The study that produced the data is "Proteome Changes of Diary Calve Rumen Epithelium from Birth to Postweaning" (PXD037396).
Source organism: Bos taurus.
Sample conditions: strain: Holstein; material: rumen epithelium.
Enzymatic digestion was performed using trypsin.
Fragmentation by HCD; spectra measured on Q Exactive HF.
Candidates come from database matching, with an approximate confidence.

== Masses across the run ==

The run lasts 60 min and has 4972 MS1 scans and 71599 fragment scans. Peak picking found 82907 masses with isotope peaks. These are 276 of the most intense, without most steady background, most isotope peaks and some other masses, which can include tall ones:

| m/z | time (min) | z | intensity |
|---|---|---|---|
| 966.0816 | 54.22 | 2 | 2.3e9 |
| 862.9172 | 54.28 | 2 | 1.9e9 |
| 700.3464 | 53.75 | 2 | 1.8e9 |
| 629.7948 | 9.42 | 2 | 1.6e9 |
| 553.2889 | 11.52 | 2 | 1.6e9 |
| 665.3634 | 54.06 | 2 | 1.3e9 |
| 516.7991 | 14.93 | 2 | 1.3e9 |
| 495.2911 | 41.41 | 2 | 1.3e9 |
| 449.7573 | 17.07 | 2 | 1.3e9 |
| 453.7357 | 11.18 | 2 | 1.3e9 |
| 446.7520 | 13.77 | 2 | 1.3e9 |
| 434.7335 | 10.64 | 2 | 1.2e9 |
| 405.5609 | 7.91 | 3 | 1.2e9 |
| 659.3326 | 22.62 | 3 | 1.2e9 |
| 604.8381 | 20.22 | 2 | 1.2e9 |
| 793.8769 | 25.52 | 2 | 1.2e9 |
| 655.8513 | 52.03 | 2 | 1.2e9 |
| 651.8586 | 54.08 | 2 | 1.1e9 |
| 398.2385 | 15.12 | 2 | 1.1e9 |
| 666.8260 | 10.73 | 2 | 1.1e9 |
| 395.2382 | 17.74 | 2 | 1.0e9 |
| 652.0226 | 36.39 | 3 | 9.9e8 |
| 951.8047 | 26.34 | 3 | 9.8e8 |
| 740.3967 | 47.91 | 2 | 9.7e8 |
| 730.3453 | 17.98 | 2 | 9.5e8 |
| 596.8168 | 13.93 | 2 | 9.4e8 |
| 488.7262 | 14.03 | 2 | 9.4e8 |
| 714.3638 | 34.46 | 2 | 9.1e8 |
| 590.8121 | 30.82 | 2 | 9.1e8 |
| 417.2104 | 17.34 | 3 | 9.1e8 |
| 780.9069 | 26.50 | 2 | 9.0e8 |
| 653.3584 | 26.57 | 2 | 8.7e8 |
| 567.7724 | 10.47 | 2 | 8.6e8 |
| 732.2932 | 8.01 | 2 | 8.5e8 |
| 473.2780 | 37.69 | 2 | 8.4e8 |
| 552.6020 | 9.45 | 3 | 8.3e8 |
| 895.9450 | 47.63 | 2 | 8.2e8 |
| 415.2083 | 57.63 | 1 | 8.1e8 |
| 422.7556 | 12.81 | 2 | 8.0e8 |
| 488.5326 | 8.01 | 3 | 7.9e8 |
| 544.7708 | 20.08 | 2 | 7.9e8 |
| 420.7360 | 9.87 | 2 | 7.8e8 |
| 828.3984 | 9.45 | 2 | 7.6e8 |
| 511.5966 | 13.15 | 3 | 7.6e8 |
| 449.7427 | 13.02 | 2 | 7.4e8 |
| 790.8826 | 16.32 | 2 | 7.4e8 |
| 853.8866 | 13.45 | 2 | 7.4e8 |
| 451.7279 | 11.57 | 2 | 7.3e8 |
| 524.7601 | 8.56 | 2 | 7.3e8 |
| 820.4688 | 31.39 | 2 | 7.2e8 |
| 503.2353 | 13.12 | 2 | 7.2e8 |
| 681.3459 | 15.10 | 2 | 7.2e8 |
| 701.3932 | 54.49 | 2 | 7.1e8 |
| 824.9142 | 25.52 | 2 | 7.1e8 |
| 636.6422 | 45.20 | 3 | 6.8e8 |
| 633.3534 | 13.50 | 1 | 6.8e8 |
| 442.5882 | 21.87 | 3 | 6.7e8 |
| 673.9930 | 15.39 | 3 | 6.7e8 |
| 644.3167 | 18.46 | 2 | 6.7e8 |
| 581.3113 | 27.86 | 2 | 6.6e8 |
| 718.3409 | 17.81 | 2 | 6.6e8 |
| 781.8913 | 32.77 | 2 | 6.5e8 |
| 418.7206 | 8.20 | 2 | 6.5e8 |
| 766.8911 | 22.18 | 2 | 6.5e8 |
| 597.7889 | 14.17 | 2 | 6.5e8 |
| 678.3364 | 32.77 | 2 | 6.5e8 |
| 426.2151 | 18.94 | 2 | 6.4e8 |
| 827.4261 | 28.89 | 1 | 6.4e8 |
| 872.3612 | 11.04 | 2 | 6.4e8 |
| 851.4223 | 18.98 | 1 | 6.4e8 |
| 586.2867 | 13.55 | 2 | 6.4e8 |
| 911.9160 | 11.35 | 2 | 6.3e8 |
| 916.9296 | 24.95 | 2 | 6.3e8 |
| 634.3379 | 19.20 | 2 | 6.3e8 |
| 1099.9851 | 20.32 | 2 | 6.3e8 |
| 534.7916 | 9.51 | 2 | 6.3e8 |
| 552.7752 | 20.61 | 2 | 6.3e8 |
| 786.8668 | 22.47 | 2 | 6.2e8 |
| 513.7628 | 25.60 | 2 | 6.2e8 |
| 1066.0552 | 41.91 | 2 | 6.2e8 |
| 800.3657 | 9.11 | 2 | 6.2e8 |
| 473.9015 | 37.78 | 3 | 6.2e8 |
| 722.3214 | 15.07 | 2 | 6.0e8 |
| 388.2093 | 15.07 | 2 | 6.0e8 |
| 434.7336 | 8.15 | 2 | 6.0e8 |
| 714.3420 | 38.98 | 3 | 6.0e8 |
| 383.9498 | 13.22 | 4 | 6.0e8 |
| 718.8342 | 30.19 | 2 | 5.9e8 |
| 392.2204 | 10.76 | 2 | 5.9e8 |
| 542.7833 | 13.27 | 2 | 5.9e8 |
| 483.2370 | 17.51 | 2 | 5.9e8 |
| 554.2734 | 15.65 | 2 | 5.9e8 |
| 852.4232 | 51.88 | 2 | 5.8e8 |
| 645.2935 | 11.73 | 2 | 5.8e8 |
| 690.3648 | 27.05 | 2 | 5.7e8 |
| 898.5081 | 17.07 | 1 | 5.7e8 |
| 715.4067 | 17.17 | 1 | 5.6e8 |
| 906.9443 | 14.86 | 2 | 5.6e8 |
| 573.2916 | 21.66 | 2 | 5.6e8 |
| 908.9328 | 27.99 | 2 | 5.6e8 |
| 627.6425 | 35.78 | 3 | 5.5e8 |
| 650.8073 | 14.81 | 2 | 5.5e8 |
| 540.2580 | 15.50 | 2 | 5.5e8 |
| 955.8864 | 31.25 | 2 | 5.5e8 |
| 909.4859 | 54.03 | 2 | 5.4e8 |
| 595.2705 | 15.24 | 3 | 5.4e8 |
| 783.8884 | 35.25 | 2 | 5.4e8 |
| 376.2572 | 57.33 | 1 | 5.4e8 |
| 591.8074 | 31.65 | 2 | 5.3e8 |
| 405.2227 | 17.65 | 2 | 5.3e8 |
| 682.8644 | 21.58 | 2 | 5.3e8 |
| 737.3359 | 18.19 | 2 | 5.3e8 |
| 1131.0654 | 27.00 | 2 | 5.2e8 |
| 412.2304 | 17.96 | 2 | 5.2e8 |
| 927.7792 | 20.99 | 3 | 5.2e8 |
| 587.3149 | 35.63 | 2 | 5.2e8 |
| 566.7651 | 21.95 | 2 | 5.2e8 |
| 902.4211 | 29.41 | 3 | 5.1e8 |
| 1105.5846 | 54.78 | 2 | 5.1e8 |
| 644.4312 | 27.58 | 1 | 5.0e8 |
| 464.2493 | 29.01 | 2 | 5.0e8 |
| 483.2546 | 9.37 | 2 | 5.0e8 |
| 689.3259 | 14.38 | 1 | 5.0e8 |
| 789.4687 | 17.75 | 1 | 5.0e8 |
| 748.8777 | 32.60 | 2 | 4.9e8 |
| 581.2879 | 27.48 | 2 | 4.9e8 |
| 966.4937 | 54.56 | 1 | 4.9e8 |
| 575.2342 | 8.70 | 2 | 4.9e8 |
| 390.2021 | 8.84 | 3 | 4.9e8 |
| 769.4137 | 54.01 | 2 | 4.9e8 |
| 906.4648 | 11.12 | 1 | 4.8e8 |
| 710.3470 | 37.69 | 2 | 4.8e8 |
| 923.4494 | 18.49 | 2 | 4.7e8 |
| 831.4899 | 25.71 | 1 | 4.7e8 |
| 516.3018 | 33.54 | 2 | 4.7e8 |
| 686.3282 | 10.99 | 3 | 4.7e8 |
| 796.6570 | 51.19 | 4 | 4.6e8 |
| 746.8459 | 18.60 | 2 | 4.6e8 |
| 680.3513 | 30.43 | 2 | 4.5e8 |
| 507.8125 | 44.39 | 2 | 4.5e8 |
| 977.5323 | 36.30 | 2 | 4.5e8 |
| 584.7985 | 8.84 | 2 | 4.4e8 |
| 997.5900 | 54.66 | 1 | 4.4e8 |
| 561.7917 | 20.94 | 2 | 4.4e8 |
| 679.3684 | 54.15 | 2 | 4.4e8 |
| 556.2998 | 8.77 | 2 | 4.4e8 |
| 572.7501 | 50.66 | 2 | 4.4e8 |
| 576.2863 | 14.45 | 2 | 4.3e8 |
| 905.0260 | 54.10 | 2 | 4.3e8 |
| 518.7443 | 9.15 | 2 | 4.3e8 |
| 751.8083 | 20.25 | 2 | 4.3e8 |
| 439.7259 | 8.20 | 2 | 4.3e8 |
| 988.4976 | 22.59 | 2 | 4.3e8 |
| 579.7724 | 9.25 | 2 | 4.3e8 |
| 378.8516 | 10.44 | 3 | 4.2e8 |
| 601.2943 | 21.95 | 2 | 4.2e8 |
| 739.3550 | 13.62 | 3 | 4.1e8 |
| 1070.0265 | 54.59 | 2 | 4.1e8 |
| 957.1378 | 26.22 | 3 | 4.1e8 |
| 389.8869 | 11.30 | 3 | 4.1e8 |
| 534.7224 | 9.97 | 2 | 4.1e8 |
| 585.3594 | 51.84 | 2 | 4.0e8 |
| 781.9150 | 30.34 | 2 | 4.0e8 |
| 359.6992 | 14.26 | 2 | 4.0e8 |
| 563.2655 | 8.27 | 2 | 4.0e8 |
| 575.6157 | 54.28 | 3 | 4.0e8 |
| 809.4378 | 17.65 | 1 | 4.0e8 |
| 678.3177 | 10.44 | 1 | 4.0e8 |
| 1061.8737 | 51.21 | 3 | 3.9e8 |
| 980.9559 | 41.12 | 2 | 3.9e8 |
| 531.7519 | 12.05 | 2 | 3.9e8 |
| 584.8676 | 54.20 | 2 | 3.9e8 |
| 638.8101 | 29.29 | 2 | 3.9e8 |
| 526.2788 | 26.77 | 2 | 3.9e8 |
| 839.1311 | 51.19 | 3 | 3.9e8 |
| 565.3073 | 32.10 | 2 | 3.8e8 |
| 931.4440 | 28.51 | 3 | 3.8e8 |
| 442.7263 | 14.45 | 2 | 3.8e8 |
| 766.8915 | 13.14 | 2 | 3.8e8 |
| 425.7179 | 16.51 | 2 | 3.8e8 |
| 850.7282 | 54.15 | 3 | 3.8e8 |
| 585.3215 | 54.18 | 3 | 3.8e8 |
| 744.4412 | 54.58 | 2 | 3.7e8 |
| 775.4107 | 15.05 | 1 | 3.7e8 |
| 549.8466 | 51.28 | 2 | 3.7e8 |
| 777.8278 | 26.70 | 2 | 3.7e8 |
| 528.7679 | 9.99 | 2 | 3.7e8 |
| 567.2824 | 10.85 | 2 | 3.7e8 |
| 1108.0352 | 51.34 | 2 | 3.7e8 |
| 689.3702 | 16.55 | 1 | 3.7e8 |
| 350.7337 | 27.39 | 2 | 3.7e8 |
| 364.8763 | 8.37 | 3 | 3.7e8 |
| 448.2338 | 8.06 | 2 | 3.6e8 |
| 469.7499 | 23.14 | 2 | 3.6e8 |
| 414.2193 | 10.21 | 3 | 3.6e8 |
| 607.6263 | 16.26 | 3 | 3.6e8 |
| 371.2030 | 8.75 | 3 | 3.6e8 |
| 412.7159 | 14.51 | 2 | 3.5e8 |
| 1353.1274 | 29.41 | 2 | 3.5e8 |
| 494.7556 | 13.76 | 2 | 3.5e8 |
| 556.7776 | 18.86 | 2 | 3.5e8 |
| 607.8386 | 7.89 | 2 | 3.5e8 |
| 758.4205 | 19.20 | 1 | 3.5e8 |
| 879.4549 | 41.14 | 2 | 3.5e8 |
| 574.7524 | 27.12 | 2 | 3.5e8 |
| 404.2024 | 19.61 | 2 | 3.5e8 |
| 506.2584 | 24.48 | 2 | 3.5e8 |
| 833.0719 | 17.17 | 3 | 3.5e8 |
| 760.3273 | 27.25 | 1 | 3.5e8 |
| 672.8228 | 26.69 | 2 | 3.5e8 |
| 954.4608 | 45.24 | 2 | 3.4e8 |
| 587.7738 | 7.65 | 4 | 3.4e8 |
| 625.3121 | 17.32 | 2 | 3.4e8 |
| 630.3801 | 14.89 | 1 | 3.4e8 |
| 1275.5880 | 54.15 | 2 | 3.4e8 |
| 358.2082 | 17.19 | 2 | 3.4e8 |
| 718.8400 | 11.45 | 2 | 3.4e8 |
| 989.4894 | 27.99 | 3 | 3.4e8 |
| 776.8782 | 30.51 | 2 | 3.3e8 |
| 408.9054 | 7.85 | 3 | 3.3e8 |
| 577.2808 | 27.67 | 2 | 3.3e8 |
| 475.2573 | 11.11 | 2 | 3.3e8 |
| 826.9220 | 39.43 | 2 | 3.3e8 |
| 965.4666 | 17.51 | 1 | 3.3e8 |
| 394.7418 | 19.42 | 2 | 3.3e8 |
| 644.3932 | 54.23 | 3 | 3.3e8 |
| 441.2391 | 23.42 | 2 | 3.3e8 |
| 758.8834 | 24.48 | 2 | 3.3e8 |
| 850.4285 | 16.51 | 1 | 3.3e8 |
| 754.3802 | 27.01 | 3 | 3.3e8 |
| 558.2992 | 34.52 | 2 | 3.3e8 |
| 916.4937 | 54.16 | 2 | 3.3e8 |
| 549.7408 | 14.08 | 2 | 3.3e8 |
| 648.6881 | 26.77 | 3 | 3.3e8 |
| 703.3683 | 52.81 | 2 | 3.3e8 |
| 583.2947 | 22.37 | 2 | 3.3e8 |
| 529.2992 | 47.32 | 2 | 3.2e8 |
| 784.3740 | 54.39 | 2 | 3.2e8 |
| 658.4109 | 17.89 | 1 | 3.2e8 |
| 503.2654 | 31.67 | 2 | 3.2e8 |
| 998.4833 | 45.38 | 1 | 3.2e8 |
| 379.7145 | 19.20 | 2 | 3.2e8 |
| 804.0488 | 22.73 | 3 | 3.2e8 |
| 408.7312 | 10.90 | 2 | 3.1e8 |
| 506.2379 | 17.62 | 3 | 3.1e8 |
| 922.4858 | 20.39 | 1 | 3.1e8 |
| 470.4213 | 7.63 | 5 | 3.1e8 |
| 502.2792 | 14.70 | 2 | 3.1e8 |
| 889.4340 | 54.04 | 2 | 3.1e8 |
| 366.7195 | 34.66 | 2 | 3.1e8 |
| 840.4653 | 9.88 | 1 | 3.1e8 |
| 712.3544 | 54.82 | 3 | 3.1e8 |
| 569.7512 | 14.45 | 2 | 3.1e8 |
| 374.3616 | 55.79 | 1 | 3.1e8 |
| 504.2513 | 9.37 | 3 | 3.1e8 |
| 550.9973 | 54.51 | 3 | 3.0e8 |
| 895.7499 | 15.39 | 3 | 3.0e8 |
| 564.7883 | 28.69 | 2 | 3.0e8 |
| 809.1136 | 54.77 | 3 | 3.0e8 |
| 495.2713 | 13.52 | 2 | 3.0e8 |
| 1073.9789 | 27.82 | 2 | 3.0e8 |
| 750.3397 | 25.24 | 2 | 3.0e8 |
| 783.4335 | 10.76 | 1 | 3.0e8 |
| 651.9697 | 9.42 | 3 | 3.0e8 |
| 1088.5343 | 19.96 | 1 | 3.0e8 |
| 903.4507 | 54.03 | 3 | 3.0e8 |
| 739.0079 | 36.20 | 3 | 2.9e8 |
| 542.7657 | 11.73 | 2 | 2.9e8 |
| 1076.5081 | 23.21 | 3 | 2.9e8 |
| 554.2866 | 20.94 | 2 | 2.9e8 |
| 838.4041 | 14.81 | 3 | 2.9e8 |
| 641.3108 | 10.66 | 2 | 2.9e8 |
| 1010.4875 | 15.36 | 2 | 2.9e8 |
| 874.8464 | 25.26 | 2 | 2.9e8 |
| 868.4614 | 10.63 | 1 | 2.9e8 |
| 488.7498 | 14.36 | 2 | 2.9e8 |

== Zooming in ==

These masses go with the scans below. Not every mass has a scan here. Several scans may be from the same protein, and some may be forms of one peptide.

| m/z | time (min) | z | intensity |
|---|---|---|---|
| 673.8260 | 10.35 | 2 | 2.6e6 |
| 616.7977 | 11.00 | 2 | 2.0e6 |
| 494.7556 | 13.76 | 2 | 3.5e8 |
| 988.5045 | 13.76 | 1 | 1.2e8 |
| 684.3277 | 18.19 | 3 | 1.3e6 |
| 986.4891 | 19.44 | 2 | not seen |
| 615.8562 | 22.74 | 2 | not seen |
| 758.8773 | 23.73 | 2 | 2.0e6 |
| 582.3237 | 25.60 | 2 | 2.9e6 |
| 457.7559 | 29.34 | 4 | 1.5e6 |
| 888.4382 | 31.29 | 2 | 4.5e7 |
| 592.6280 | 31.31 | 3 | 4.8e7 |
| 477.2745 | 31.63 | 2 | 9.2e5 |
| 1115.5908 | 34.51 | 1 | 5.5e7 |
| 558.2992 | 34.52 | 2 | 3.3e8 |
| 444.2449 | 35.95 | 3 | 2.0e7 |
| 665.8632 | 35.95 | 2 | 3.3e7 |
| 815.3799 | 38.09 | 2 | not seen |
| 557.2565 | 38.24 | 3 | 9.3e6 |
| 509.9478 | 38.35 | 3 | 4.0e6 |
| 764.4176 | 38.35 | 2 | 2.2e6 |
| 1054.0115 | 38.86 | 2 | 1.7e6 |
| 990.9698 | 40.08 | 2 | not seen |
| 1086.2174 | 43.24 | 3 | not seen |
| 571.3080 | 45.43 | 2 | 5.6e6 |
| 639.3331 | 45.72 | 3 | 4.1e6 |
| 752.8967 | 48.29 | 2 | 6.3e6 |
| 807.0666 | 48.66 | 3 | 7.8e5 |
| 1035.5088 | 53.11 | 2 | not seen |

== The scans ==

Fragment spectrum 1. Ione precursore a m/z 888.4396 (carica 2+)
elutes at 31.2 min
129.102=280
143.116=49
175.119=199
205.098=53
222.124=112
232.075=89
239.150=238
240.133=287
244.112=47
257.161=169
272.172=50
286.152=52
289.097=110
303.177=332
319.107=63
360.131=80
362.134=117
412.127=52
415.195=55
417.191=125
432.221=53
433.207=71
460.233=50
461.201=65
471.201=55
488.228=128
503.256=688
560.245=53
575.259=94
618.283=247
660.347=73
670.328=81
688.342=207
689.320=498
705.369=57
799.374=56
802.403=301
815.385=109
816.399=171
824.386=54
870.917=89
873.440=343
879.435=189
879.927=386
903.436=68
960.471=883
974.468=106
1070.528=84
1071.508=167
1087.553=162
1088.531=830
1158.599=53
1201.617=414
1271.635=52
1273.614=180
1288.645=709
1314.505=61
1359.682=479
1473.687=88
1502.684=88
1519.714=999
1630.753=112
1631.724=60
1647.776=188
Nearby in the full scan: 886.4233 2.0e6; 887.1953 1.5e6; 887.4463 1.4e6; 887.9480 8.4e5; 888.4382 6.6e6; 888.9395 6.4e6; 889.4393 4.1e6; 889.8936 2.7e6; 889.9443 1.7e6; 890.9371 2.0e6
Peptide call: KQC[Carbamidomethyl]ASLQSAIADAEQR
Chance of being right: 99%
Peaks accounted for: y1 +R (175.119), y2 +Q (303.177), y3 +E (432.221), y4 +A (503.256), y5 +D (618.283), y6 +A (689.320), y7 +I (802.403), y8 +A (873.440), y9 +S (960.471), y10 +Q (1088.531), y11 +L (1201.617), y12 +S (1288.645), y13 +A (1359.682), y14 +C[Carbamidomethyl] (1519.714), y15 +Q (1647.776), y15^2+ (824.386), b2 +KQ (257.161), b3 +C[Carbamidomethyl] (417.191), b4 +A (488.228), b5 +S (575.259), b6 +L (688.342), b7 +Q (816.399), b8 +S (903.436), b9 +A (974.468), b10 +I (1087.553), b11 +A (1158.599), b12 +D (1273.614), b14 +AE (1473.687), y2-17 (286.152), y3-17 (415.195), y10-17 (1071.508), y14-17 (1502.684), y15-17 (1630.753), y15-18^2+ (815.385), b2-18 (239.150), b2-17 (240.133), b4-17 (471.201), b6-18 (670.328), b7-17 (799.374), b10-17 (1070.528), a4 (460.233), a6 (660.347), precursor-18^2+ (879.435), precursor-17^2+ (879.927), internal-C[Carbamidomethyl]A (232.075), internal-QC[Carbamidomethyl] (289.097), internal-C[Carbamidomethyl]AS (319.107), internal-QC[Carbamidomethyl]A (360.131)

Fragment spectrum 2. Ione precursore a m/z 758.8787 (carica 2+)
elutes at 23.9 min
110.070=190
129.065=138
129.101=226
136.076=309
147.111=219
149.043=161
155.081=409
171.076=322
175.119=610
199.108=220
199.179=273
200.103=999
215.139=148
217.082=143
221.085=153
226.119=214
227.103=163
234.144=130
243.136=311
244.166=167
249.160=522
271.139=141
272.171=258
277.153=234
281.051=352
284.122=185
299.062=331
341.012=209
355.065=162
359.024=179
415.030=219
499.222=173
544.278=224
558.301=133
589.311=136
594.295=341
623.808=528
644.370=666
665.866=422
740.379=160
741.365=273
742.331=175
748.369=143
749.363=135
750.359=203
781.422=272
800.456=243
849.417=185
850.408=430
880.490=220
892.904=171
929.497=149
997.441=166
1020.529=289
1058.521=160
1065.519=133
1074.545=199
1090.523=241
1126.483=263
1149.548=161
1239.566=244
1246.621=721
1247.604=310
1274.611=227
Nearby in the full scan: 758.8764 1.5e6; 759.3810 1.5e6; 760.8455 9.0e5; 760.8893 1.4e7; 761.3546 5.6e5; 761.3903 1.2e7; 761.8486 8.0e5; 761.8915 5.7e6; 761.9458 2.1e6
Peptide call: GAAAPEGLSEAEVTSK
Chance of being right: 99%
Peaks accounted for: y1 +K (147.111), y2 +S (234.144), y8 (850.408), y10 +GL (1020.529), y11 +E (1149.548), y12 +P (1246.621), y12^2+ (623.808), b2 +GA (129.065), b3 +A (200.103), b4 +A (271.139), y1-18 (129.101), precursor-17^2+ (750.359), internal-PEG (284.122)

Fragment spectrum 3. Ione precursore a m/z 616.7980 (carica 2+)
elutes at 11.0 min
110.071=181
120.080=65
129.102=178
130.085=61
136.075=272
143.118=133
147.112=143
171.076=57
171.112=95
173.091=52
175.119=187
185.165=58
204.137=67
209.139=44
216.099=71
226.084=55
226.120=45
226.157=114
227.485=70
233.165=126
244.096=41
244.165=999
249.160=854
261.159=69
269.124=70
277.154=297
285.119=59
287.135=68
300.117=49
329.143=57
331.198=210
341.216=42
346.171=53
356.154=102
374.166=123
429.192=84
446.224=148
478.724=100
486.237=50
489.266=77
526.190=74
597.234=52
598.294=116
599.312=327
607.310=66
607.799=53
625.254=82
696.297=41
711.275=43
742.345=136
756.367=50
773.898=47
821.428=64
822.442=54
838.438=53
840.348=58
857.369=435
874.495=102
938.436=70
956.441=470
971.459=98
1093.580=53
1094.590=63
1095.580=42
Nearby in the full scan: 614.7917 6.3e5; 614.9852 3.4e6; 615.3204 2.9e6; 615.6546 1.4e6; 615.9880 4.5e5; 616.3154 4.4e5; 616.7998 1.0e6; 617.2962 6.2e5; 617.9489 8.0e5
Peptide call: YIVN[Deamidated]GSHEANK
Chance of being right: 99%
Peaks accounted for: y1 +K (147.112), y5 (598.294), y7 +GS (742.345), y8 +N[Deamidated] (857.369), y8^2+ (429.192), y9 +V (956.441), y9^2+ (478.724), b2 +YI (277.154), y1-18 (129.102), y1-17 (130.085), y8-17 (840.348), y9-18 (938.436), a2 (249.160), immonium H (110.071), immonium Y (136.075)

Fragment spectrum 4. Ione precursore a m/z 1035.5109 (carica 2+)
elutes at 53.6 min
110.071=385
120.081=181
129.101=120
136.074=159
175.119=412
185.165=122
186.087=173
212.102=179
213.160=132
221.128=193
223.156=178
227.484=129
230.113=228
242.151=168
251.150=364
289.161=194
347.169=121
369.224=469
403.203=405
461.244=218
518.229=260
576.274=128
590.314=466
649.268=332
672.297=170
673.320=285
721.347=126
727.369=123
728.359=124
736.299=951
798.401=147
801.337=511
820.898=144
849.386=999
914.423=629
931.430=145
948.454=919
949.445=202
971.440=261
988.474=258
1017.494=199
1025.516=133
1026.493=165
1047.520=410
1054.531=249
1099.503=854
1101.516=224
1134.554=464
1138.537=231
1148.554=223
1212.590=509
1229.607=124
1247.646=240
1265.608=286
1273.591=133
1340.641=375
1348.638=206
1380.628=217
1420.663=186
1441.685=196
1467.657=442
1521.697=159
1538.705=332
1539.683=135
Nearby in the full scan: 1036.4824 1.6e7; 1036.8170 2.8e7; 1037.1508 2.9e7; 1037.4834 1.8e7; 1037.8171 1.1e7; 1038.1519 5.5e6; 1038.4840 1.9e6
Peptide call: FAQYAEIVNFTLPN[Deamidated]GTQR
Chance of being right: 65%
Peaks accounted for: y1 +R (175.119), y4 +GTQ (461.244), y5 +N[Deamidated] (576.274), y6 +P (673.320), y10 (1148.554), y11 +V (1247.646), b3 +FAQ (347.169), y9-17 (1017.494), y11-18 (1229.607), precursor-18^2+ (1026.493), immonium F (120.081), immonium Y (136.074)

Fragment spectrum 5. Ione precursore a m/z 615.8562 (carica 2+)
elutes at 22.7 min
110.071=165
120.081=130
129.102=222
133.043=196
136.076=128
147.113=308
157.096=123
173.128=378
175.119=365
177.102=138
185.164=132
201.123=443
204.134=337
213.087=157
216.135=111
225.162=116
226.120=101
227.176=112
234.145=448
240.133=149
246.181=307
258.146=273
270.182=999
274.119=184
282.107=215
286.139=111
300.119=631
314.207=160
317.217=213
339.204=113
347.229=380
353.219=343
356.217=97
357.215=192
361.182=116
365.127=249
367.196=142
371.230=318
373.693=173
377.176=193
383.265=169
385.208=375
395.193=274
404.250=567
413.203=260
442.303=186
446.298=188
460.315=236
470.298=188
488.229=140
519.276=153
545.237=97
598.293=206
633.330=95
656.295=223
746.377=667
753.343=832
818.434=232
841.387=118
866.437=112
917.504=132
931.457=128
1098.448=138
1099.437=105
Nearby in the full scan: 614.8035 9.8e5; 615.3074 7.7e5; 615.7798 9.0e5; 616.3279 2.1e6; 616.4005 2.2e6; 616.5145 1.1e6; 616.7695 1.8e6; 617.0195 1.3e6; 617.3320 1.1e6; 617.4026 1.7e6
Peptide call: TVIVTGANTGIGK
Chance of being right: 99%
Peaks accounted for: y1 +K (147.113), y2 +G (204.134), y3 +I (317.217), y9 (818.434), y10 +V (917.504), b2 +TV (201.123), b3 +I (314.207), y1-18 (129.102), y4-17 (357.215), a2 (173.128)

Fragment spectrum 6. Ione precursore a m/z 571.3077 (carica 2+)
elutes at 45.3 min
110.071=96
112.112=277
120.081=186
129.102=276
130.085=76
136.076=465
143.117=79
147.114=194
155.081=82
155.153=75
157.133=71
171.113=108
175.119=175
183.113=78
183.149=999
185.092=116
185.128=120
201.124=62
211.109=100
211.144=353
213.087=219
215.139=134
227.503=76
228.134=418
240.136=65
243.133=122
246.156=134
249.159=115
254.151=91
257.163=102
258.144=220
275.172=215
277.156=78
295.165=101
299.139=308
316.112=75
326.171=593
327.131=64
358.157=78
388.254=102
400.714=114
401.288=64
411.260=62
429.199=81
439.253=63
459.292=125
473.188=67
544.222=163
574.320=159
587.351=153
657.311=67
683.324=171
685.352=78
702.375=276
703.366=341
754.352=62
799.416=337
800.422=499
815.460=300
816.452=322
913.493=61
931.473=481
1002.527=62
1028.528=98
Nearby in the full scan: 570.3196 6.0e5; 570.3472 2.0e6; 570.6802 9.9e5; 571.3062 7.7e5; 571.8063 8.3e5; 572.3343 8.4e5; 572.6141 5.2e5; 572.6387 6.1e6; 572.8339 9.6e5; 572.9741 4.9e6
Peptide call: [Delta:H(2)C(2)]-LADLEDALQK
Chance of being right: 80%
Peaks accounted for: y1 +K (147.114), y2 +Q (275.172), y3 +L (388.254), y4 +A (459.292), y5 +D (574.320), y6 +E (703.366), y7 +L (816.452), y8 +D (931.473), b2 +[Delta:H(2)C(2)]-LA (211.144), b3 +D (326.171), b4 +L (439.253), b6 +ED (683.324), b7 +A (754.352), y1-18 (129.102), y1-17 (130.085), y2-18 (257.163), y2-17 (258.144), y6-18 (685.352), y7-17 (799.416), a1 (112.112), a2 (183.149), a4 (411.260), internal-AL-28 (157.133), internal-AL (185.128), internal-LE-28 (215.139), internal-LE (243.133), internal-EDA (316.112), internal-ADLE (429.199), internal-DLED (473.188)

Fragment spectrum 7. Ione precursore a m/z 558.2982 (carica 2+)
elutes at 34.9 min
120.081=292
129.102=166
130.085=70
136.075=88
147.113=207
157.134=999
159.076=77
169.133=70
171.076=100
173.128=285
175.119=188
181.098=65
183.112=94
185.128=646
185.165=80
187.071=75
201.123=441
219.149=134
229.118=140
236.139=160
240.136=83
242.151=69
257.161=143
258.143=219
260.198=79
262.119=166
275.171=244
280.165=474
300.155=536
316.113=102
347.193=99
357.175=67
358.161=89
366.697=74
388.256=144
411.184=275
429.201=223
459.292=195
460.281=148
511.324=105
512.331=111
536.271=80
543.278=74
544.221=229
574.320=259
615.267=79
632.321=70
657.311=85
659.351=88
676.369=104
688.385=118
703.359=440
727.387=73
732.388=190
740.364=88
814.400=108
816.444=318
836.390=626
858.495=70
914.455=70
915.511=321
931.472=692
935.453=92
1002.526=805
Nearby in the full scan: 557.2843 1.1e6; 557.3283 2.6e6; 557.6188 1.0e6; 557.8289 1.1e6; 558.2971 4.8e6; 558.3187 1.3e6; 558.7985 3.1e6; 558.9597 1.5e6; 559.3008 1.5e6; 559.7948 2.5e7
Peptide call: LADLEDALQK
Chance of being right: 99%
Peaks accounted for: y1 +K (147.113), y2 +Q (275.171), y3 +L (388.256), y4 +A (459.292), y5 +D (574.320), y6 +E (703.359), y7 +L (816.444), y8 +D (931.472), b2 +LA (185.128), b3 +D (300.155), b6 +LED (657.311), y1-18 (129.102), y1-17 (130.085), y2-18 (257.161), y2-17 (258.143), y8-17 (914.455), a2 (157.134), internal-AD-28 (159.076), internal-AD (187.071), internal-DL-28 (201.123), internal-DL (229.118), internal-LQ (242.151), internal-EDA (316.113), internal-DLE (358.161), internal-ADLE (429.201)

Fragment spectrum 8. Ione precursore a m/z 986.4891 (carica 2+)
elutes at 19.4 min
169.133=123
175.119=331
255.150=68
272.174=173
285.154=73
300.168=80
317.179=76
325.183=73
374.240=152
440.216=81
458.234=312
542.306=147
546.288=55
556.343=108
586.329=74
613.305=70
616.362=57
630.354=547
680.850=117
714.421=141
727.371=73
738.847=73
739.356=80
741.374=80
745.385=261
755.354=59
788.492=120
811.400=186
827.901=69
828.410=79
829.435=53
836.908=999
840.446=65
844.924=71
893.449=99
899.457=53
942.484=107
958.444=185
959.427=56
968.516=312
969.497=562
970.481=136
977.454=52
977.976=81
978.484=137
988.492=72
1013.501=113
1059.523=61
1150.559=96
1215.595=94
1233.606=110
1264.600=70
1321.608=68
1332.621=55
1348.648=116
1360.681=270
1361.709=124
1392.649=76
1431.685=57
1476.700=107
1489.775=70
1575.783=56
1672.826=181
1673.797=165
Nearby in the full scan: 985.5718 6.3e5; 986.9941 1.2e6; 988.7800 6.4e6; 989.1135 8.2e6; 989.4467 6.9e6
Peptide call: WLPVQDSSTEDKKPGER
Chance of being right: 99%
Peaks accounted for: y1 +R (175.119), y4 +PGE (458.234), y5 +K (586.329), y6 +K (714.421), y9 +TED (1059.523), y11 +SS (1233.606), y12 +D (1348.648), y13 +Q (1476.700), y13^2+ (738.847), y14 +V (1575.783), y15 +P (1672.826), y15^2+ (836.908), y16^2+ +L (893.449), b2 +WL (300.168), y11-18 (1215.595), y15-18^2+ (827.901), y15-17^2+ (828.410), a2 (272.174), precursor-17^2+ (977.976), internal-PVQ (325.183), internal-PVQD (440.216), precursor-17^2+ iso1 (978.484)

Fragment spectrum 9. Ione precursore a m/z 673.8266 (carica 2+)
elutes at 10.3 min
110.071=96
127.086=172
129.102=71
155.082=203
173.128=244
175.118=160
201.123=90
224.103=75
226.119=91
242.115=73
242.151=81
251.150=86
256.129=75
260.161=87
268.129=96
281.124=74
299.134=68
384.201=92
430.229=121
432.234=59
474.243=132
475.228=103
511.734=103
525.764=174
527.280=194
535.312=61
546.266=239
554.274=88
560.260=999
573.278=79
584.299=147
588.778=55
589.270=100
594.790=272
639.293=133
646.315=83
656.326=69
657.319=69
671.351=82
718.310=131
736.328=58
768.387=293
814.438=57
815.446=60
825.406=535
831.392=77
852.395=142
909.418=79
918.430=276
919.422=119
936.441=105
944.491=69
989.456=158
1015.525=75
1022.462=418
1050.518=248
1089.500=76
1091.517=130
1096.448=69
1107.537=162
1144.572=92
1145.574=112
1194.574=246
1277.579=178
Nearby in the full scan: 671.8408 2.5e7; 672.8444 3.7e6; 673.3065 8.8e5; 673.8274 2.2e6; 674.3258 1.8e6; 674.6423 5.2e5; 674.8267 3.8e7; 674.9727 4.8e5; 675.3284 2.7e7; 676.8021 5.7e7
Peptide call: none found

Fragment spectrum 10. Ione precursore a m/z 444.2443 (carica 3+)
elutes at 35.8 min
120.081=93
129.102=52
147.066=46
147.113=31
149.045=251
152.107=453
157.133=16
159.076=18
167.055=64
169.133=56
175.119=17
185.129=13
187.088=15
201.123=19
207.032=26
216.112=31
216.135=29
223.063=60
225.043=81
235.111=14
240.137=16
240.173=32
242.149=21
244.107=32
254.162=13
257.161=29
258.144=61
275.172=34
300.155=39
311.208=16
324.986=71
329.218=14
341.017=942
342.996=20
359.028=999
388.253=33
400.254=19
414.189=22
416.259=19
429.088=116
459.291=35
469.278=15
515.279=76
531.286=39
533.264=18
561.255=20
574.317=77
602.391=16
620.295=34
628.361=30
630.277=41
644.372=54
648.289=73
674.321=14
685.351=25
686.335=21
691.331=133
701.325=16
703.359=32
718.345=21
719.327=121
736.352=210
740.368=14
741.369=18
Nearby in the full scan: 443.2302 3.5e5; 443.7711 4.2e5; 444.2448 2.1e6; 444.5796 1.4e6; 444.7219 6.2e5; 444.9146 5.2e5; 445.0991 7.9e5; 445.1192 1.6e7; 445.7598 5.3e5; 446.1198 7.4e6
Relative to scan 7, this peptide measures about 215.13 Da heavier. The peaks in common include that scan's y1, y2, y3, y4, y5 and y6. Shifted by that mass: that scan's b2 to 400.254 (b4 here), b3 to 515.279 (b5 here).
Peptide call: SKLADLEDALQK
Chance of being right: 90%
Peaks accounted for: y1 +K (147.113), y2 +Q (275.172), y3 +L (388.253), y4 +A (459.291), y5 +D (574.317), y6 +E (703.359), b2 +SK (216.135), b3 +L (329.218), b4 +A (400.254), b5 +D (515.279), b5^2+ (258.144), b6 +L (628.361), y1-18 (129.102), y2-18 (257.161), y6-18 (685.351), y6-17 (686.335), b3-18 (311.208)

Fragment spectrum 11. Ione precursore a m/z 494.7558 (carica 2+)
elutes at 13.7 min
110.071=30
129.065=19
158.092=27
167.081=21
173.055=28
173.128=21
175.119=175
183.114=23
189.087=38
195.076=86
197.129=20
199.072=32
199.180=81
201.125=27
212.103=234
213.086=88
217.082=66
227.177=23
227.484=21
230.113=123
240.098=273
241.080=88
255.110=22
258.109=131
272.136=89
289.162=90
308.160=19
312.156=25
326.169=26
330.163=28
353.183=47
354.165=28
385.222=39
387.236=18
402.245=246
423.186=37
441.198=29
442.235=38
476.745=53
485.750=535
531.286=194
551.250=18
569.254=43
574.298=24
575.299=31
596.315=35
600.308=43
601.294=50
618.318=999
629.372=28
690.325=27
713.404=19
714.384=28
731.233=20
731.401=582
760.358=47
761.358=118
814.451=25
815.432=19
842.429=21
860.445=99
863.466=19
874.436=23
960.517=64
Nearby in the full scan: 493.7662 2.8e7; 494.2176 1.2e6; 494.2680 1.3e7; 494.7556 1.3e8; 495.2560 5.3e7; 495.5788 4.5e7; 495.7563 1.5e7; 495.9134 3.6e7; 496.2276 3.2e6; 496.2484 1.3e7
Peptide call: QEISEINR
Chance of being right: 99%
Peaks accounted for: y1 +R (175.119), y2 +N (289.162), y3 +I (402.245), y4 +E (531.286), y5 +S (618.318), y6 +I (731.401), y7 +E (860.445), b2 +QE (258.109), y1-17 (158.092), y2-17 (272.136), y3-17 (385.222), y5-18 (600.308), y5-17 (601.294), y6-17 (714.384), y7-18 (842.429), b2-18 (240.098), b2-17 (241.080), b3-18 (353.183), b3-17 (354.165), b4-17 (441.198), b5-18 (569.254), a2 (230.113), precursor-18^2+ (485.750), internal-IS-28 (173.128), internal-IS-18 (183.114), internal-SE-28 (189.087), internal-SE-18 (199.072), internal-IS (201.125), internal-SE (217.082), internal-EIS-18 (312.156), internal-EIS (330.163)

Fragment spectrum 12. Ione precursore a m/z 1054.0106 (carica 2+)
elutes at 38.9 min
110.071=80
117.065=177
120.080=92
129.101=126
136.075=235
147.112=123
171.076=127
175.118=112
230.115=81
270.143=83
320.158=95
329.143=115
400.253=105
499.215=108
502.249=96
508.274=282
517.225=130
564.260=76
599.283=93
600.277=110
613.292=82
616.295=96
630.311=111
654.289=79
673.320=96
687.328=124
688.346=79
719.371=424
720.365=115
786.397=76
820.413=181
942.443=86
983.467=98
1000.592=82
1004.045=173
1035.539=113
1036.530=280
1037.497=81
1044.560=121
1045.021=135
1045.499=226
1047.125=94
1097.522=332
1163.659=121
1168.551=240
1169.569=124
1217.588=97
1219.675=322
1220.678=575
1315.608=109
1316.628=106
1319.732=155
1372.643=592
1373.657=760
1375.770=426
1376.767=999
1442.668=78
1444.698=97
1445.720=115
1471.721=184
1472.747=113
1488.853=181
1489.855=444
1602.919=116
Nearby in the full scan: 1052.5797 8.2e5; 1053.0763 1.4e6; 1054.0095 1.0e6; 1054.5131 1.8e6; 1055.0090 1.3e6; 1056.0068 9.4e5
Peptide call: GVYSTQVGFAGGYTPNPTYK
Chance of being right: 99%
Peaks accounted for: y1 +K (147.112), y4 +PTY (508.274), y6 +PN (719.371), y7 +T (820.413), y8 +Y (983.467), y10 +GG (1097.522), y11 +A (1168.551), y12 +F (1315.608), y13 +G (1372.643), y14 +V (1471.721), b3 +GVY (320.158), a2 (129.101), precursor-17^2+ (1045.499), immonium F (120.080), immonium Y (136.075), y13 iso1 (1373.657)

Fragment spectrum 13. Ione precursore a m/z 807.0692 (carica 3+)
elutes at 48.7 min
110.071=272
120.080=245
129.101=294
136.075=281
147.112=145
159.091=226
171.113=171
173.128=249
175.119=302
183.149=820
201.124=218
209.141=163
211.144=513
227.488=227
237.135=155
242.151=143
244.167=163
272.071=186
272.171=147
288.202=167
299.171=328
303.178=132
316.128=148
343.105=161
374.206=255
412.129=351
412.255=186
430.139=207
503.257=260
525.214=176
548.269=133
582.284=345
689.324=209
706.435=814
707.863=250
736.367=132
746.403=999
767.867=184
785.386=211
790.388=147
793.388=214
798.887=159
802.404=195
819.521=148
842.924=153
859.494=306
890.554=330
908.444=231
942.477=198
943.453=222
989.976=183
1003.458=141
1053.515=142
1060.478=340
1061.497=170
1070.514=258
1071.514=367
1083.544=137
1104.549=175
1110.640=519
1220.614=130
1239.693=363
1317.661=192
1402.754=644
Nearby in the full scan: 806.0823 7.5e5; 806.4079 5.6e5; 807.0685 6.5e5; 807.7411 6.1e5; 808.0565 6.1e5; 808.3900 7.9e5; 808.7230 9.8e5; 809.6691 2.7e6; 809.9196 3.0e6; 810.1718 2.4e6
Peptide call: AVQLMQQMGNSN[Deamidated]GSILPSGLSASK
Chance of being right: 60%
Alternative assignments: AVQLMQQMGN[Deamidated]SNGSILPSGLSASK, probability 10%
Peaks accounted for (best match): y1 +K (147.112), y8 (746.403), y9 +L (859.494), b2 +AV (171.113), b3 +Q (299.171), b4 +L (412.255), y1-18 (129.101), y4-18 (374.206), y15-18^2+ (707.863), y16-18^2+ (736.367)

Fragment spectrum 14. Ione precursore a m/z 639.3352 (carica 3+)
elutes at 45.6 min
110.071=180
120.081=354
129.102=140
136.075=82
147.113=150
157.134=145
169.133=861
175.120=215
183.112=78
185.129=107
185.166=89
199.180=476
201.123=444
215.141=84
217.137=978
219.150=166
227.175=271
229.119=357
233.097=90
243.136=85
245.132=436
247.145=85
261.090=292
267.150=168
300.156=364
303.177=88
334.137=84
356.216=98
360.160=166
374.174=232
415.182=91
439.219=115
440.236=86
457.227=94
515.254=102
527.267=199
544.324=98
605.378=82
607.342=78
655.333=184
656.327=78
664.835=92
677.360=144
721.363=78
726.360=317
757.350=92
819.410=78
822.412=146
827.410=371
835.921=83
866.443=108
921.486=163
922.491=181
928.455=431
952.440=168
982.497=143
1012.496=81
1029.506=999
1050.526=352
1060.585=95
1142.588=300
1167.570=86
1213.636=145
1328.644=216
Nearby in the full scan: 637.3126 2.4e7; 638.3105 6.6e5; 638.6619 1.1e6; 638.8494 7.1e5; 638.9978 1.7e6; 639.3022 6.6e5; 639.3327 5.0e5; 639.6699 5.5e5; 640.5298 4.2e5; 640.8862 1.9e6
Peptide call: LADLEDALQKAKQDMAR
Chance of being right: 90%
Peaks accounted for: y1 +R (175.120), y7 (819.410), y15^2+ (866.443), b2 +LA (185.129), b3 +D (300.156), b15^2+ (835.921), b15-17^2+ (827.410), a2 (157.134)

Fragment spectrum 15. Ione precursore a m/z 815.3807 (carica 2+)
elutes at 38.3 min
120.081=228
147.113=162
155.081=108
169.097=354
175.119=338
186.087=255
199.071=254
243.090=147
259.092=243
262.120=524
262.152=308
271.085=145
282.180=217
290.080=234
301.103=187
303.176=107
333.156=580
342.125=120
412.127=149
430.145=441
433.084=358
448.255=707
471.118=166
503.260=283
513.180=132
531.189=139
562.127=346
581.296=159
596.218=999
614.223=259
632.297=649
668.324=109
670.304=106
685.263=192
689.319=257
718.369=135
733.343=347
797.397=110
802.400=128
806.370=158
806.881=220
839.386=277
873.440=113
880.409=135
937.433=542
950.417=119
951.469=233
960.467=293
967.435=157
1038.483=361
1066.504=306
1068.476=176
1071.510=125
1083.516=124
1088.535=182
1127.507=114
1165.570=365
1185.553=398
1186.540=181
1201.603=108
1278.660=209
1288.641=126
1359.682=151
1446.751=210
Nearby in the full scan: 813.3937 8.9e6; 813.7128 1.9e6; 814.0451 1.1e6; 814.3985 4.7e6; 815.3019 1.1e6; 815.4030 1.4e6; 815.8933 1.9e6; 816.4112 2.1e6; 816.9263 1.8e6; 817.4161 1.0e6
Peptide call: unidentified

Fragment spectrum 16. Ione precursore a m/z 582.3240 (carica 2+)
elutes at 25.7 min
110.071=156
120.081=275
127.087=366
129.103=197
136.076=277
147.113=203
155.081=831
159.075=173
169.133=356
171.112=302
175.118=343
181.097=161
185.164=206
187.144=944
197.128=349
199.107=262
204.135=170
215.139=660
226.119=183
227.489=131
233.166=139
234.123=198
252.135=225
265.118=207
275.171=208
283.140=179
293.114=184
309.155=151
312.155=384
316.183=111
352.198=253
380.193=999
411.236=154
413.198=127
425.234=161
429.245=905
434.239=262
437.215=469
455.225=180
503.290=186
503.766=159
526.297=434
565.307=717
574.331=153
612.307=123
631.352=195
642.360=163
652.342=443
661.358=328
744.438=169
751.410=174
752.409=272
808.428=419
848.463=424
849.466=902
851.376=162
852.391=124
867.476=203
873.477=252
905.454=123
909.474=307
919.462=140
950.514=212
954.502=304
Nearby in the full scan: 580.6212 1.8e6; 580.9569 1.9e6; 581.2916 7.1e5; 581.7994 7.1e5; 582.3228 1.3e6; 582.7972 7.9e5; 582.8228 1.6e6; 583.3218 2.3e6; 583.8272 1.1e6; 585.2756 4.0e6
Peptide call: TLTPVATAYAR
Chance of being right: 99%
Peaks accounted for: y1 +R (175.118), y6 (652.342), y7 +V (751.410), y8 +P (848.463), b2 +TL (215.139), b3 +T (316.183), b2-18 (197.128), a2 (187.144), immonium Y (136.076)
Probably mixed in: ASPTFSSALQR (2+, m/z 582.80): b2 (159.075), y5 (574.331), y6 (661.358), y7 (808.428), y8 (909.474)

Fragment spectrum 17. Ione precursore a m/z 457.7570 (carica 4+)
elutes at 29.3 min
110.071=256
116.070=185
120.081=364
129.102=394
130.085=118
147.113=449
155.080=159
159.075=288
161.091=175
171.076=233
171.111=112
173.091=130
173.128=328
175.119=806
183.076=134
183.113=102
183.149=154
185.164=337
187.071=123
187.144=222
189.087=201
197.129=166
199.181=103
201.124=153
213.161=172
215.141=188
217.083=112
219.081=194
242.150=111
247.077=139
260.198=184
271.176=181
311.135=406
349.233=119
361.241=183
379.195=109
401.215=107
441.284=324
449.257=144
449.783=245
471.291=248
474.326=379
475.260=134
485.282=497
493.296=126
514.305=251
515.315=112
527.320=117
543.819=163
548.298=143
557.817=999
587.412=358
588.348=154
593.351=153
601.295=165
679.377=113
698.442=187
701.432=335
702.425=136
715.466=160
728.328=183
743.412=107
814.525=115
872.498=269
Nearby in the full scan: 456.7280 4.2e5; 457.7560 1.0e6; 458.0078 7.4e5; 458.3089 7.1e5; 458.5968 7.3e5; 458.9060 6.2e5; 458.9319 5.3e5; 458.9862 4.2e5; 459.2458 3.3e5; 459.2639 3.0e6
Peptide call: NTKQEISEINRVIQR
Chance of being right: 90%
Peaks accounted for: y1 +R (175.119), y7^2+ (449.783), y8^2+ +E (514.305), y9^2+ +S (557.817), b5 (601.295)

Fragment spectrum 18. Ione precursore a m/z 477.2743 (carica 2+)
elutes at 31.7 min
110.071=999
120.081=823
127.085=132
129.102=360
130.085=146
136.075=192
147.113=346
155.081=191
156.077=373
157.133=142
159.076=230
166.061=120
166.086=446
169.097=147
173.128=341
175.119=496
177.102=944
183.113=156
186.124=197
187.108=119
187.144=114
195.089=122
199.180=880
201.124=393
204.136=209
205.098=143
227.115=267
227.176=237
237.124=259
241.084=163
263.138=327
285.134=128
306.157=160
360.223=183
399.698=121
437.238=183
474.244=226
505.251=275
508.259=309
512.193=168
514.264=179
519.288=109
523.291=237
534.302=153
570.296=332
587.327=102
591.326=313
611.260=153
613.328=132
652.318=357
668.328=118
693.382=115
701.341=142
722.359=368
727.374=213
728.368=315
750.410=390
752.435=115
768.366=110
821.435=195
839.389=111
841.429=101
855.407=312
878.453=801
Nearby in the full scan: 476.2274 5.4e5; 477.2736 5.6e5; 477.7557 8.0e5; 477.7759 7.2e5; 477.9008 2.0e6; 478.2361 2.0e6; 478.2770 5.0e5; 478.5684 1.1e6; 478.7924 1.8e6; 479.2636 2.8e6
Peptide call: IINVSSLAH
Chance of being right: 75%
Peaks accounted for: y1 +H (156.077), y2 +A (227.115), y5 +SSL (514.264), y6 +V (613.328), y7 +N (727.374), b2 +II (227.176), a2 (199.180), immonium H (110.071)

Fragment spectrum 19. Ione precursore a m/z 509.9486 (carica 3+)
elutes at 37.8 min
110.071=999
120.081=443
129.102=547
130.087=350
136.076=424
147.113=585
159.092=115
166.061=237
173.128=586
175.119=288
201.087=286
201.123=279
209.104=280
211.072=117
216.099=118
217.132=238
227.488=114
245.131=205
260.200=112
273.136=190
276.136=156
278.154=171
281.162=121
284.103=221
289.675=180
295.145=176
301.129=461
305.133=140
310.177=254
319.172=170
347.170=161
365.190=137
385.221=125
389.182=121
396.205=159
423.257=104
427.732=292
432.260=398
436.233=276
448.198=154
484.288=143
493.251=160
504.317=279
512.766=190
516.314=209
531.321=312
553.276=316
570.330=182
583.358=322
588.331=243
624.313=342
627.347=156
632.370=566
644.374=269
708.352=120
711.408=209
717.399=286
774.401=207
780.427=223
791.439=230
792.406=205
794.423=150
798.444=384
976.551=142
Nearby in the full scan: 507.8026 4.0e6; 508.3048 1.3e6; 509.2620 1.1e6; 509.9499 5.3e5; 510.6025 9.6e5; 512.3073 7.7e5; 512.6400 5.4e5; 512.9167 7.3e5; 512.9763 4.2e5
Peptide call: HANTKPFEVPFLK
Chance of being right: 90%
Peaks accounted for: y1 +K (147.113), y2 +L (260.200), y4 +PF (504.317), y8 (976.551), b2 +HA (209.104), b9^2+ (512.766), y1-18 (129.102), y1-17 (130.087), b3-18 (305.133), immonium H (110.071), immonium F (120.081)

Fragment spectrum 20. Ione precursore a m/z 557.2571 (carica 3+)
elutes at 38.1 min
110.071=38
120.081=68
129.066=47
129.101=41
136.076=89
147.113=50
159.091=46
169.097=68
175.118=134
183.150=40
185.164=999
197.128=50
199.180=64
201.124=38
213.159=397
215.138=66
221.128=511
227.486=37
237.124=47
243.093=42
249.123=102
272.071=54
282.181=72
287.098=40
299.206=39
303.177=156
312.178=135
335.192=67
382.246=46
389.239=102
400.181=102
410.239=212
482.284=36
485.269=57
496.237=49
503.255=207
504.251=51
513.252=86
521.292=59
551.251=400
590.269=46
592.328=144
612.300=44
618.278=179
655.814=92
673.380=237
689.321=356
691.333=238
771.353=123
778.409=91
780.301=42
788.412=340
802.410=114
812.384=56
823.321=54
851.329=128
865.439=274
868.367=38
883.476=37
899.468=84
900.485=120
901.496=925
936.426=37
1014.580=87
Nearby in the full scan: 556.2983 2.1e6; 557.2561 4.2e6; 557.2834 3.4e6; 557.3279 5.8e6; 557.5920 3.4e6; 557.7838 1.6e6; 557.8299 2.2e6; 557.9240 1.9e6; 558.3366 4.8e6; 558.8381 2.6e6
Peptide call: not identified

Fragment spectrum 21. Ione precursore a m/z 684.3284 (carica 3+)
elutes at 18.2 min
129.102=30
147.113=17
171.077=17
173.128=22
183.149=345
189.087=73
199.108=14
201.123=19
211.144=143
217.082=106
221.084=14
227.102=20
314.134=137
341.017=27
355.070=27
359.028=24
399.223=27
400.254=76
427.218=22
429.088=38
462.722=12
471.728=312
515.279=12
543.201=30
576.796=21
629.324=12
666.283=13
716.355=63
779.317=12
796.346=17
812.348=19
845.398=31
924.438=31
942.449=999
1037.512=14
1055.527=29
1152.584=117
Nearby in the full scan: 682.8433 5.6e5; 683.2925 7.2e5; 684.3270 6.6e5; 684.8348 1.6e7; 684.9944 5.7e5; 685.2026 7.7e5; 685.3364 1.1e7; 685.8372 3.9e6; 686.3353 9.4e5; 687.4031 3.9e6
Peptide call: SLVKPEMDKEQETEMEK
Chance of being right: 60%
Peaks accounted for: y1 +K (147.113), y13^2+ (812.348), b2 +SL (201.123), y1-18 (129.102), a2 (173.128)
Probably mixed in: SEPIPESNDGPVK (2+, m/z 684.83): b2 (217.082), b3 (314.134), y4 (400.254), b4 (427.218), y5 (515.279), y6 (629.324), y7 (716.355), y8 (845.398), y9 (942.449), y11 (1152.584)

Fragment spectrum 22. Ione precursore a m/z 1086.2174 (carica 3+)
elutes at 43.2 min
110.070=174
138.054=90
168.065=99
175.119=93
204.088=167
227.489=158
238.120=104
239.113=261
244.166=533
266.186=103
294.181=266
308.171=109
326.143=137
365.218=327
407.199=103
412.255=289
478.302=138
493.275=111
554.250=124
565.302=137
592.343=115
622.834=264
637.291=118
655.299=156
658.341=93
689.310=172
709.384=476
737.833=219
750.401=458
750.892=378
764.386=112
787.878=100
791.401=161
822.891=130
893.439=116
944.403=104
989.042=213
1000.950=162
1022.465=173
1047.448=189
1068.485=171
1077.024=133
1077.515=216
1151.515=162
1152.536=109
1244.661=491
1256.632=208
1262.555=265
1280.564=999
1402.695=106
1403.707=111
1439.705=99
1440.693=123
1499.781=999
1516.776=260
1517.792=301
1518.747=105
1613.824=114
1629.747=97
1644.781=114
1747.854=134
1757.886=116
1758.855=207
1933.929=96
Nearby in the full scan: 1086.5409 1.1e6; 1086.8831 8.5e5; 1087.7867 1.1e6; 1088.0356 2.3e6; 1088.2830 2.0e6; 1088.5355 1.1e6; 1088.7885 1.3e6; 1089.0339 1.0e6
Peptide call: ELLHVGDEEEEPPVALPSAPSTHLPAEPAPK
Chance of being right: 99%
Peaks accounted for: y2 +PK (244.166), y4 +PA (412.255), y7 +PAE (709.384), y12 (1244.661), y12^2+ (622.834), y15 +PSA (1499.781), y15^2+ (750.401), y20^2+ (989.042), b4 (493.275), b5 +V (592.343), b7 +GD (764.386), b8 +E (893.439), b9 +E (1022.465), b10 +E (1151.515), b11 +E (1280.564), b12^2+ +P (689.310), b13^2+ +P (737.833), b15 +VA (1644.781), b15^2+ (822.891), b16 +L (1757.886), y11-18^2+ (565.302), b11-18 (1262.555), internal-TH (239.113), internal-PPV (294.181), internal-STH (326.143), internal-PPVA (365.218), internal-PPVAL (478.302), immonium H (110.070)

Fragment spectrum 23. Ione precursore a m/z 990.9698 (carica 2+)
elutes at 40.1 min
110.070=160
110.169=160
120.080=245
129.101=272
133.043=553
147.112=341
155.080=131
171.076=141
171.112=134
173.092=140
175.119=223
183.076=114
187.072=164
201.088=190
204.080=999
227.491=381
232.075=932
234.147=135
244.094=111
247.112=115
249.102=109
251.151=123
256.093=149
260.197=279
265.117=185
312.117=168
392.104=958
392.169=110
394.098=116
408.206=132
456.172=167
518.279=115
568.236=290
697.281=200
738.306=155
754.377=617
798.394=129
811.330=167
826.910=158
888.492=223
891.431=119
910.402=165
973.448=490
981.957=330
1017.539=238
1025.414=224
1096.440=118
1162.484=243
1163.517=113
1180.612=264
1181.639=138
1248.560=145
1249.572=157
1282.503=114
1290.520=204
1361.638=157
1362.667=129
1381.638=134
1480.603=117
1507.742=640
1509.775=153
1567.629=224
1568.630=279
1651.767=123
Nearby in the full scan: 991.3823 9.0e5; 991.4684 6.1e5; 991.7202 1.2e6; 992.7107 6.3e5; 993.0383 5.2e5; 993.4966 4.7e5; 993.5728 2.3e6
Peptide call: EAEGSPTEYEKEIEELK
Chance of being right: 99%
Peaks accounted for: y1 +K (147.112), y2 +L (260.197), y4 +EE (518.279), y7 +KEI (888.492), y8 +E (1017.539), y9 +Y (1180.612), y12 +PTE (1507.742), y12^2+ (754.377), b2 +EA (201.088), y1-18 (129.101), b2-18 (183.076), b3-18 (312.117), b5-18 (456.172), a2 (173.092), precursor-18^2+ (981.957)

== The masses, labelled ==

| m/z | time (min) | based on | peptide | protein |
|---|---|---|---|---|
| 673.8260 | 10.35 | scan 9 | unknown | - |
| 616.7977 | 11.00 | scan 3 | YIVN[Deamidated]GSHEANK | EIF5 |
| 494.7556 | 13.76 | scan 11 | QEISEINR | KRT6A |
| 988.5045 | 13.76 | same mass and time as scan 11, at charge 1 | QEISEINR | KRT6A |
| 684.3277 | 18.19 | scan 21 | SLVKPEMDKEQETEMEK (uncertain) | NASP, if the peptide is right |
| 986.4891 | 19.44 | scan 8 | WLPVQDSSTEDKKPGER | SPCS1 |
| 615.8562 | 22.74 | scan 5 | TVIVTGANTGIGK | RDH13 |
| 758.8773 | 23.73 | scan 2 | GAAAPEGLSEAEVTSK | NASP |
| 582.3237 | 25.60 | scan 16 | TLTPVATAYAR | ATIC |
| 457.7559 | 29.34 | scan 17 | NTKQEISEINRVIQR | KRT6A |
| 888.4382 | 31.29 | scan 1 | KQC[Carbamidomethyl]ASLQSAIADAEQR | KRT6A |
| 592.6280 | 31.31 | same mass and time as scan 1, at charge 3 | KQC[Carbamidomethyl]ASLQSAIADAEQR | KRT6A |
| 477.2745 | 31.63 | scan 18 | IINVSSLAH (uncertain) | RDH13, if the peptide is right |
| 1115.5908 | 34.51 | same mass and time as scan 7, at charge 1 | LADLEDALQK | KRT6A |
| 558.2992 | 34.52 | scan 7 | LADLEDALQK | KRT6A |
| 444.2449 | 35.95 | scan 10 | SKLADLEDALQK | KRT6A |
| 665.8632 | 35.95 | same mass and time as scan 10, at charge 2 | SKLADLEDALQK | KRT6A |
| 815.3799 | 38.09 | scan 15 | unknown | - |
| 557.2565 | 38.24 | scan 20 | unknown | - |
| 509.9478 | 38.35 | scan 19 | HANTKPFEVPFLK | NUDT5 |
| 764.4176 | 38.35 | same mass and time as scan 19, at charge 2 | HANTKPFEVPFLK | NUDT5 |
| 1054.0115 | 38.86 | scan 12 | GVYSTQVGFAGGYTPNPTYK | MSRA |
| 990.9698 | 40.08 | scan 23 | EAEGSPTEYEKEIEELK | NASP |
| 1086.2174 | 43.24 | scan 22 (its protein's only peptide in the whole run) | ELLHVGDEEEEPPVALPSAPSTHLPAEPAPK | CHMP4A (rests on one peptide) |
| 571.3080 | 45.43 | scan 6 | [Delta:H(2)C(2)]-LADLEDALQK (uncertain) | KRT6A, if the peptide is right |
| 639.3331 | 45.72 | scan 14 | LADLEDALQKAKQDMAR | KRT6A |
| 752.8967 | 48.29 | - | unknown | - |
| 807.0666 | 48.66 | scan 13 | AVQLMQQMGNSN[Deamidated]GSILPSGLSASK (uncertain) | BAIAP2, if the peptide is right |
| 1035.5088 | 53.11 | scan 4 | FAQYAEIVNFTLPN[Deamidated]GTQR (uncertain) | ATP6V1B1, if the peptide is right |

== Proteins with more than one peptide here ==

- Scans 1, 7, 10, 11, 14 and 17: 6 peptides of KRT6A protein (KRT6A, A4FV94). These scans cover residues 376-390, 400-415 and 425-443 of its 571 residues. Scan 6 may belong here too.
- Scans 2 and 23: 2 peptides of Nuclear autoantigenic sperm protein (NASP, Q2T9P4). These scans cover residues 215-230 and 616-632 of its 777 residues. Scan 21 may belong here too.